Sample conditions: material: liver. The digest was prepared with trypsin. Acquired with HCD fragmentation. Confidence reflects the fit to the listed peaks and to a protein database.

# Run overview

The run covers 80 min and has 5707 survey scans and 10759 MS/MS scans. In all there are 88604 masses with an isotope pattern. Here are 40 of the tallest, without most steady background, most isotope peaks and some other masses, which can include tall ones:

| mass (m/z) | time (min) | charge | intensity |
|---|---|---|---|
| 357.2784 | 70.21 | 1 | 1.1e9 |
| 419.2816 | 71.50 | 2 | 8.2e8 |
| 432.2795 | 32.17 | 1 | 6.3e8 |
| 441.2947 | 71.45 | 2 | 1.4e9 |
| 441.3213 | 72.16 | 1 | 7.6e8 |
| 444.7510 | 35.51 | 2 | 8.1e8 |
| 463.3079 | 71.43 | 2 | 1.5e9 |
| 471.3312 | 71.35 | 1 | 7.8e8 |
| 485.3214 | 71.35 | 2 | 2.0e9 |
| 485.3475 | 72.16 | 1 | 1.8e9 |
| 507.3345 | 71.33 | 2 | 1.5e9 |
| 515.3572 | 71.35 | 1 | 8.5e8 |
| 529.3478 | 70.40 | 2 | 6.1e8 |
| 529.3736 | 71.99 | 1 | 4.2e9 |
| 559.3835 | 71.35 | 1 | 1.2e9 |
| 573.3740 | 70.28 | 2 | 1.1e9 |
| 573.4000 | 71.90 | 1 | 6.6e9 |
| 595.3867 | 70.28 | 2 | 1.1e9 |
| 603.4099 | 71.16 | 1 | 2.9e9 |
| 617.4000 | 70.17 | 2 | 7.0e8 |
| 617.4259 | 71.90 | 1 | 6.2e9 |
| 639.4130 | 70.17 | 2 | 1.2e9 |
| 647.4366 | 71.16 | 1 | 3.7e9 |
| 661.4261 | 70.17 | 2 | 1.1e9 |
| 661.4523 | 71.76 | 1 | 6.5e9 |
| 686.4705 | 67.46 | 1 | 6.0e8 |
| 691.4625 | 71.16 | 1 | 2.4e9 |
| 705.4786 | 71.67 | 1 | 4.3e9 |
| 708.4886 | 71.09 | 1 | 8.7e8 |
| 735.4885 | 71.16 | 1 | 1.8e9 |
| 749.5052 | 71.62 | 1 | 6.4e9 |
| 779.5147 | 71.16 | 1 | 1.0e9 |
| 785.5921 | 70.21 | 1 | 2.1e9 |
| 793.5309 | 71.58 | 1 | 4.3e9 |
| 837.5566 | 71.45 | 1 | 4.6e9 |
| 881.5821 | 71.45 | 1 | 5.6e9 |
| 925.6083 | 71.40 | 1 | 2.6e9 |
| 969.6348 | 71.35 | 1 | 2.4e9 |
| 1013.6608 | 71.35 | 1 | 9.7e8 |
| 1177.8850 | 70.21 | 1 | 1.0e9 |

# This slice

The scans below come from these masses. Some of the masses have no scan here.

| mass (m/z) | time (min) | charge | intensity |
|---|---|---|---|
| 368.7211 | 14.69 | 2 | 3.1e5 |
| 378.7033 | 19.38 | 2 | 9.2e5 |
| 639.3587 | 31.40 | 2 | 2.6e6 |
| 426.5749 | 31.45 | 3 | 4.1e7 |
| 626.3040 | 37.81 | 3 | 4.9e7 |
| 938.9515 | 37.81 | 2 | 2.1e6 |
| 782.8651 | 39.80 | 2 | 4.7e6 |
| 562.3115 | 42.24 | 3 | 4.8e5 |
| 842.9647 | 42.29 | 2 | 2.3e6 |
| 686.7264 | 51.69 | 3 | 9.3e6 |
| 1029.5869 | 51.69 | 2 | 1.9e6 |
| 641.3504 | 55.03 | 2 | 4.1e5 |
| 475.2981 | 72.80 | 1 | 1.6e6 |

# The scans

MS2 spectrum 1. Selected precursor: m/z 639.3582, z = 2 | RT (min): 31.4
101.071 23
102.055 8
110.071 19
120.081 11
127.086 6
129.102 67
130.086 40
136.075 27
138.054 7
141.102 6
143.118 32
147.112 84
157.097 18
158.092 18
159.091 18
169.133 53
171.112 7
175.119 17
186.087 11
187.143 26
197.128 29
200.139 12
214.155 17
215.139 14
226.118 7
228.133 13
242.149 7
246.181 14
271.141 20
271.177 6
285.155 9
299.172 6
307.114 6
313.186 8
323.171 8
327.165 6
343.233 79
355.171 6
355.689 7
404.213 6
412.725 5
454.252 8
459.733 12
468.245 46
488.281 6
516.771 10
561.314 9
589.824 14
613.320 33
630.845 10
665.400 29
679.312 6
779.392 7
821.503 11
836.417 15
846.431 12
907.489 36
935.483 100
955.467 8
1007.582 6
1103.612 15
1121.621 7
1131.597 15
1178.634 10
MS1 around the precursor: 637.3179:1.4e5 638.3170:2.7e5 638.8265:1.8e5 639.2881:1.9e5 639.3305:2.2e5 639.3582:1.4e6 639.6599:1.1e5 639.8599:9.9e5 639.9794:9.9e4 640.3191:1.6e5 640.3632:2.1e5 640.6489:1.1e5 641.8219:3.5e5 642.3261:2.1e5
Fragment matches:
  101.071 imm Q
  129.102 a2
  130.086 y1-NH3
  147.112 y1
  157.097 b2
  159.091 imm W
  169.133 internal-PV-CO
  197.128 internal-PV
  226.118 internal-PQ
  246.181 y2
  271.141 b3
  323.171 internal-PPQ
  343.233 y3
  355.689 b6^2
  404.213 b7^2
  459.733 b8-NH3^2
  468.245 b8^2
  516.771 b9^2
  561.314 y9^2
  589.824 y10^2
  613.320 b5
  630.845 precursor-NH3^2
  665.400 y6
  821.503 y7
  907.489 a8
  935.483 b8
  1007.582 y8
  1103.612 a10
  1121.621 y9
  1131.597 b10
  1178.634 y10
Candidate peptides:
1. VGNWRPPQPVK (prob. 99%)

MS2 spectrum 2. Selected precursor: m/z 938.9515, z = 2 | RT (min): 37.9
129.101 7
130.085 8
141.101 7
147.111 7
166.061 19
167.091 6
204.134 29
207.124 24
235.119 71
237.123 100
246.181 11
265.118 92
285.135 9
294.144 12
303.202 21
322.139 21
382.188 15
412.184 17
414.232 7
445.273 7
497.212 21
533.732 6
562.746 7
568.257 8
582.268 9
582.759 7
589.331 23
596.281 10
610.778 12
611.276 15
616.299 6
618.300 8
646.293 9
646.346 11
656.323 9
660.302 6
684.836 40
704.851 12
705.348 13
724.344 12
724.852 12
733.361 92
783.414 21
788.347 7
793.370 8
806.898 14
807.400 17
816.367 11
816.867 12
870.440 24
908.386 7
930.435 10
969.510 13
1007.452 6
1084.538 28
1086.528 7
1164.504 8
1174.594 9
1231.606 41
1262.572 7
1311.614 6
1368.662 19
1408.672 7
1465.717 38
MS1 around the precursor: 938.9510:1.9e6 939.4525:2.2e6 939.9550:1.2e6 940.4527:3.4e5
Fragment matches:
  204.134 y2
  207.124 internal-PH-CO
  235.119 internal-PH
  237.123 a2
  265.118 b2
  285.135 internal-HF
  303.202 y3
  382.188 internal-FPH
  412.184 b3
  414.232 y4-NH3
  497.212 internal-PHFD
  589.331 y6
  596.281 internal-PHFDV
  616.299 y12^2
  618.300 a5
  646.293 b5
  646.346 y7
  684.836 y13^2
  724.852 y14-NH3^2
  733.361 y14^2
  783.414 y8
  793.370 b6
  806.898 y15^2
  807.400 y15^2 M+1
  870.440 y9
  908.386 b7
  930.435 precursor-NH3^2
  969.510 y10
  1007.452 b8
  1084.538 y11
  1231.606 y12
  1368.662 y13
  1465.717 y14
Candidate peptides:
1. TYFPHFDVSHGSAQVKG (prob. 99%)

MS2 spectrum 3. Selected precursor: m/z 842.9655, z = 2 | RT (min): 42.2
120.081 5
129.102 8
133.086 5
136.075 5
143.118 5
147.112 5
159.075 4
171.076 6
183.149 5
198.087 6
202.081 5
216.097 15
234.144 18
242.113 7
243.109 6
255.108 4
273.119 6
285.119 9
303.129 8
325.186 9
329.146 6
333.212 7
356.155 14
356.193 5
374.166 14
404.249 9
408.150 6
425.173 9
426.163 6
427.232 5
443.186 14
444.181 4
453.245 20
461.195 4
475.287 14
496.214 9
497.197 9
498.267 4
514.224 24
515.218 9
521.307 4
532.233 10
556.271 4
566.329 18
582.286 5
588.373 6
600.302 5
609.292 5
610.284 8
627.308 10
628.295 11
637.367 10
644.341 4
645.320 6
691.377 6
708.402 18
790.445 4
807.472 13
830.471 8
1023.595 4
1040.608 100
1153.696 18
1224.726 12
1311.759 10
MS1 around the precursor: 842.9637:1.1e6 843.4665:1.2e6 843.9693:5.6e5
Fragment matches:
  129.102 y1-H2O
  147.112 y1
  159.075 b2
  198.087 internal-NT-H2O
  202.081 internal-SN
  216.097 internal-NT
  234.144 y2
  243.109 internal-NQ
  255.108 b3-H2O
  273.119 b3
  285.119 internal-SNT-H2O
  303.129 internal-SNT
  325.186 internal-PIN
  333.212 y3
  356.155 b4-H2O
  356.193 internal-INQ
  374.166 b4
  404.249 y4
  427.232 internal-NQIA
  443.186 b5-H2O
  453.245 internal-PINQ
  461.195 b5
  475.287 y5
  514.224 b6-H2O
  532.233 b6
  566.329 internal-PINQI
  588.373 y6
  627.308 b7-H2O
  628.295 b7-NH3
  637.367 internal-PINQIA
  645.320 b7
  830.471 y8
  1040.608 y10
  1153.696 y11
  1224.726 y12
  1311.759 y13
Candidate peptides:
1. ASNTSALPINQIAAVSK (prob. 99%)

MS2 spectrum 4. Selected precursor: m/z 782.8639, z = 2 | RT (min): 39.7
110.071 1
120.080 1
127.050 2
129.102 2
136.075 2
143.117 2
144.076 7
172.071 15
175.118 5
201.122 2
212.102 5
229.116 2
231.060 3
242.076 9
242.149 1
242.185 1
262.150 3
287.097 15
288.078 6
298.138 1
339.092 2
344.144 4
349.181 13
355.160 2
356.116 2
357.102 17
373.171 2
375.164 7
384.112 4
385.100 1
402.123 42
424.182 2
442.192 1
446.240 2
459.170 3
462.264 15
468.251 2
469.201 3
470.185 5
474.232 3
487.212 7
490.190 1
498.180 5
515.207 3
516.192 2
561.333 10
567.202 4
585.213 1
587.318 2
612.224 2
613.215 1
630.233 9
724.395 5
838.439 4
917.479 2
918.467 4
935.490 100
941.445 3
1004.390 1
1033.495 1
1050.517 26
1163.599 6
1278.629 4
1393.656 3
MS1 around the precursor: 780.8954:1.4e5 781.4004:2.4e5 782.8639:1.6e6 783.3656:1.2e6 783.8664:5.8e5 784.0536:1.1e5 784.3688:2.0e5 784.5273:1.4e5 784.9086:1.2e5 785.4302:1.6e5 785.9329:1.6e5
Fragment matches:
  136.075 imm Y
  144.076 a2
  172.071 b2
  175.118 y1
  201.122 internal-LS
  212.102 internal-PN
  229.116 internal-DL
  231.060 internal-DD
  262.150 y2
  287.097 b3
  344.144 internal-DDL
  349.181 y3
  375.164 internal-PNY
  384.112 b4-H2O
  402.123 b4
  459.170 internal-DDLD
  462.264 y4
  468.251 y8^2
  474.232 internal-PNYV
  487.212 a5
  490.190 internal-DPNY
  515.207 b5
  561.333 y5
  587.318 internal-PNYVL
  612.224 b6-H2O
  630.233 b6
  724.395 y6
  838.439 y7
  917.479 y8-H2O
  918.467 y8-NH3
  935.490 y8
  1004.390 b9
  1033.495 y9-NH3
  1050.517 y9
  1163.599 y10
  1278.629 y11
  1393.656 y12
Candidate peptides:
1. [Carbamidomethyl]-GGDDLDPNYVLSSR (prob. 55%)
2. anything else (prob. 45%)

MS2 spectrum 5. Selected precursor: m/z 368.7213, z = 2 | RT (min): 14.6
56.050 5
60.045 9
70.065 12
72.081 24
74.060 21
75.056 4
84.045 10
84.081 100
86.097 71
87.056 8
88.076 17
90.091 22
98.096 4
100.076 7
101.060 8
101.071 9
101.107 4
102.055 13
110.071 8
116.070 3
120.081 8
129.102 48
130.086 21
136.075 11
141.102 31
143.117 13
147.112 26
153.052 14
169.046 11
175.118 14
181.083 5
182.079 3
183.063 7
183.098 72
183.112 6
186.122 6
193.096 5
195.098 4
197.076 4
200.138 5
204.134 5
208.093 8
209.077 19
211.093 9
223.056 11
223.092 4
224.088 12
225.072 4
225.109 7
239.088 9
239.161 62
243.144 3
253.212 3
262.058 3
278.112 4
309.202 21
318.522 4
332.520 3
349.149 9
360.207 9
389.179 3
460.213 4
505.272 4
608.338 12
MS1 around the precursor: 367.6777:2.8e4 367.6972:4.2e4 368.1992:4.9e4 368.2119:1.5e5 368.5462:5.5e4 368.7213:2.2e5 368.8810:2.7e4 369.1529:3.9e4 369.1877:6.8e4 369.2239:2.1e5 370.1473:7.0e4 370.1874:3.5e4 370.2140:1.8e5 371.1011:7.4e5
Fragment matches:
  84.081 imm K-NH3
  86.097 imm L/I
  101.107 a1
  129.102 y1-H2O
  130.086 y1-NH3
  136.075 imm Y
  147.112 y1
  186.122 b2
  195.098 b4-NH3^2
  243.144 b3
  360.207 precursor-NH3^2
  389.179 b4-NH3
  460.213 b5-NH3
  608.338 y6
Candidate peptides:
1. KGGYAIK (prob. 85%)
2. anything else (prob. 15%)

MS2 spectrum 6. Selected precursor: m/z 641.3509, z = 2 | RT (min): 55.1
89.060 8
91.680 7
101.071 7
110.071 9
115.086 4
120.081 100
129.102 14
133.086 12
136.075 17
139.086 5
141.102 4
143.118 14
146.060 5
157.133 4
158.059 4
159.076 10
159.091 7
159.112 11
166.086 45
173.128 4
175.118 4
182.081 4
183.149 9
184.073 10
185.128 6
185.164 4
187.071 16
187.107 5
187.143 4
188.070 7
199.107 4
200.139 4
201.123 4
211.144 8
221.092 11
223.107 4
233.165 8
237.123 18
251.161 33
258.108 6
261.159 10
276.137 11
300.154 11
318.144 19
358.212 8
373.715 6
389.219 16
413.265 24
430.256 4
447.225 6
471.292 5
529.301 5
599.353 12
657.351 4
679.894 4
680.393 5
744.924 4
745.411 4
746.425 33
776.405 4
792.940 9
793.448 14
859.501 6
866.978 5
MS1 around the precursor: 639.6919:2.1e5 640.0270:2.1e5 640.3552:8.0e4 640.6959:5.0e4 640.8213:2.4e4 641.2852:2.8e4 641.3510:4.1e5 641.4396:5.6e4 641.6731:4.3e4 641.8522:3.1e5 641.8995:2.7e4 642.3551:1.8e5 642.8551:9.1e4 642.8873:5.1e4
Fragment matches:
  120.081 imm F
  166.086 y1
  237.123 y2
  258.108 internal-ADA
  276.137 b2
  300.154 internal-IAD
  358.212 internal-PIF
  373.715 b6^2
  389.219 b3
  430.256 b7^2
  447.225 internal-FIAD
  471.292 internal-LPIF
  599.353 b5
  746.425 b6
  859.501 b7
Candidate peptides:
1. M[Oxidation]KLPIFIADAF (prob. 99%)

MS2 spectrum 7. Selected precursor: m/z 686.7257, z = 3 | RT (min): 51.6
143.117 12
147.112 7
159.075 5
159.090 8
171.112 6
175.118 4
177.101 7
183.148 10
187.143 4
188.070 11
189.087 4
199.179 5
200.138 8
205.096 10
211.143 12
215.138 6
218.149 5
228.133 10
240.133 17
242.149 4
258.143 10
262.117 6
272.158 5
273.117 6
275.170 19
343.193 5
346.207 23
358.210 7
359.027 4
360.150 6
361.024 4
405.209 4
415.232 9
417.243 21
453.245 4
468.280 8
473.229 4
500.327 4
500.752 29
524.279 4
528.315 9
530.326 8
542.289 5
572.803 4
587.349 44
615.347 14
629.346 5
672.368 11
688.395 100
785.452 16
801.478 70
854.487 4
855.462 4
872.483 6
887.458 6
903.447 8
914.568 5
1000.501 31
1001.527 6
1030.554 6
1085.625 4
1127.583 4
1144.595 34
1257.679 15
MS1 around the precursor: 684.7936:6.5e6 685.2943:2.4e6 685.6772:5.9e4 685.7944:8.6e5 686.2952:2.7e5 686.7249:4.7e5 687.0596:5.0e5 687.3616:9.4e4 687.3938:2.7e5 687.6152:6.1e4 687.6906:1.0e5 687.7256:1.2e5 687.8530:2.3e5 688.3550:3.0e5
Fragment matches:
  143.117 internal-GI-CO
  147.112 y1
  159.075 internal-TG
  171.112 internal-GI
  177.101 internal-FG-CO
  183.148 internal-PL-CO
  187.143 internal-IT-CO
  189.087 internal-ST
  200.138 y2-H2O
  205.096 internal-FG
  211.143 internal-PL
  215.138 internal-IT
  218.149 y2
  228.133 internal-NI
  240.133 b2-H2O
  242.149 internal-GLA
  258.143 b2
  272.158 internal-ITG
  273.117 internal-TGN
  275.170 y3
  343.193 internal-TGLA
  346.207 y4
  358.210 internal-PLF
  360.150 internal-STGN
  405.209 internal-FGIS
  415.232 internal-PLFG
  417.243 y5
  468.280 b4
  528.315 internal-PLFGI
  530.326 y6
  572.803 b11^2
  587.349 y7
  615.347 b5
  629.346 b12^2
  672.368 b6
  688.395 y8
  785.452 b7
  801.478 y9
  855.462 b8-NH3
  872.483 b8
  914.568 y10
  1030.554 b10
  1085.625 y12
  1144.595 b11
  1257.679 b12
Candidate peptides:
1. KEPLFGISTGNIITGLAAGAK (prob. 99%)

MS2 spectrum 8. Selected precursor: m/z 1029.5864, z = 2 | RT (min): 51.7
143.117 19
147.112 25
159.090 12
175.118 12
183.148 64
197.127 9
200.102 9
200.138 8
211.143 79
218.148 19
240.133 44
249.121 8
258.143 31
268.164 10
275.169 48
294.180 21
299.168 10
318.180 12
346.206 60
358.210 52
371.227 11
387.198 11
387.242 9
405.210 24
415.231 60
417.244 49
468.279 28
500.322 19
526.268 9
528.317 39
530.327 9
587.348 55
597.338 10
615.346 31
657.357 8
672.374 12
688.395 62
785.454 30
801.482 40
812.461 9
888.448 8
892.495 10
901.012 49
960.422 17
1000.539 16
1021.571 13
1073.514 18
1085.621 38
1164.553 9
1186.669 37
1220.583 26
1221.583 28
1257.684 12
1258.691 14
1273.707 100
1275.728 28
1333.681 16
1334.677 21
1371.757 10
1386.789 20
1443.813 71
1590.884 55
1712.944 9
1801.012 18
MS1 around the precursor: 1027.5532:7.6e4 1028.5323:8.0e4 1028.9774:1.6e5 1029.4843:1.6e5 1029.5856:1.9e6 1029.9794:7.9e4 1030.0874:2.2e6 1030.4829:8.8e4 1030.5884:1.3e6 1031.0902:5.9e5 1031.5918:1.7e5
Same neutral mass as scan 7, at another charge and at about the same time. The peaks in common include that scan's y3, y4, y5, y6, y7, y8, y9 and y12.
Fragment matches:
  147.112 y1
  183.148 internal-PL-CO
  200.102 internal-AAG
  200.138 y2-H2O
  211.143 internal-PL
  218.148 y2
  240.133 b2-H2O
  258.143 b2
  275.169 y3
  318.180 internal-LFG
  346.206 y4
  358.210 internal-PLF
  405.210 internal-FGIS
  415.231 internal-PLFG
  417.244 y5
  468.279 b4
  528.317 internal-PLFGI
  530.327 y6
  587.348 y7
  597.338 b5-H2O
  615.346 b5
  672.374 b6
  688.395 y8
  785.454 b7
  801.482 y9
  812.461 b16-H2O^2
  892.495 b18^2
  901.012 y19^2
  1085.621 y12
  1186.669 y13
  1257.684 b12
  1258.691 b12 M+1
  1273.707 y14
  1386.789 y15
  1443.813 y16
  1590.884 y17
  1712.944 b17
  1801.012 y19
Candidate peptides:
1. KEPLFGISTGNIITGLAAGAK (prob. 99%)

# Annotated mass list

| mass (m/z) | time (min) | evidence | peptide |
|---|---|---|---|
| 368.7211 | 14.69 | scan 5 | KGGYAIK |
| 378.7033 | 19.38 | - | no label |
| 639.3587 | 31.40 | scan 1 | VGNWRPPQPVK |
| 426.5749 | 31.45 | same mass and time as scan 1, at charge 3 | VGNWRPPQPVK |
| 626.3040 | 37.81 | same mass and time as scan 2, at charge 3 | TYFPHFDVSHGSAQVKG |
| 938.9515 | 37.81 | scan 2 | TYFPHFDVSHGSAQVKG |
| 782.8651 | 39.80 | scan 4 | [Carbamidomethyl]-GGDDLDPNYVLSSR (uncertain) |
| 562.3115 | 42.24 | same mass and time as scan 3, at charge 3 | ASNTSALPINQIAAVSK |
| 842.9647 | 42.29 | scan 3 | ASNTSALPINQIAAVSK |
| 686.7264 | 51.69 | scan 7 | KEPLFGISTGNIITGLAAGAK |
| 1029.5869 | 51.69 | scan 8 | KEPLFGISTGNIITGLAAGAK |
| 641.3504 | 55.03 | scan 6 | M[Oxidation]KLPIFIADAF |
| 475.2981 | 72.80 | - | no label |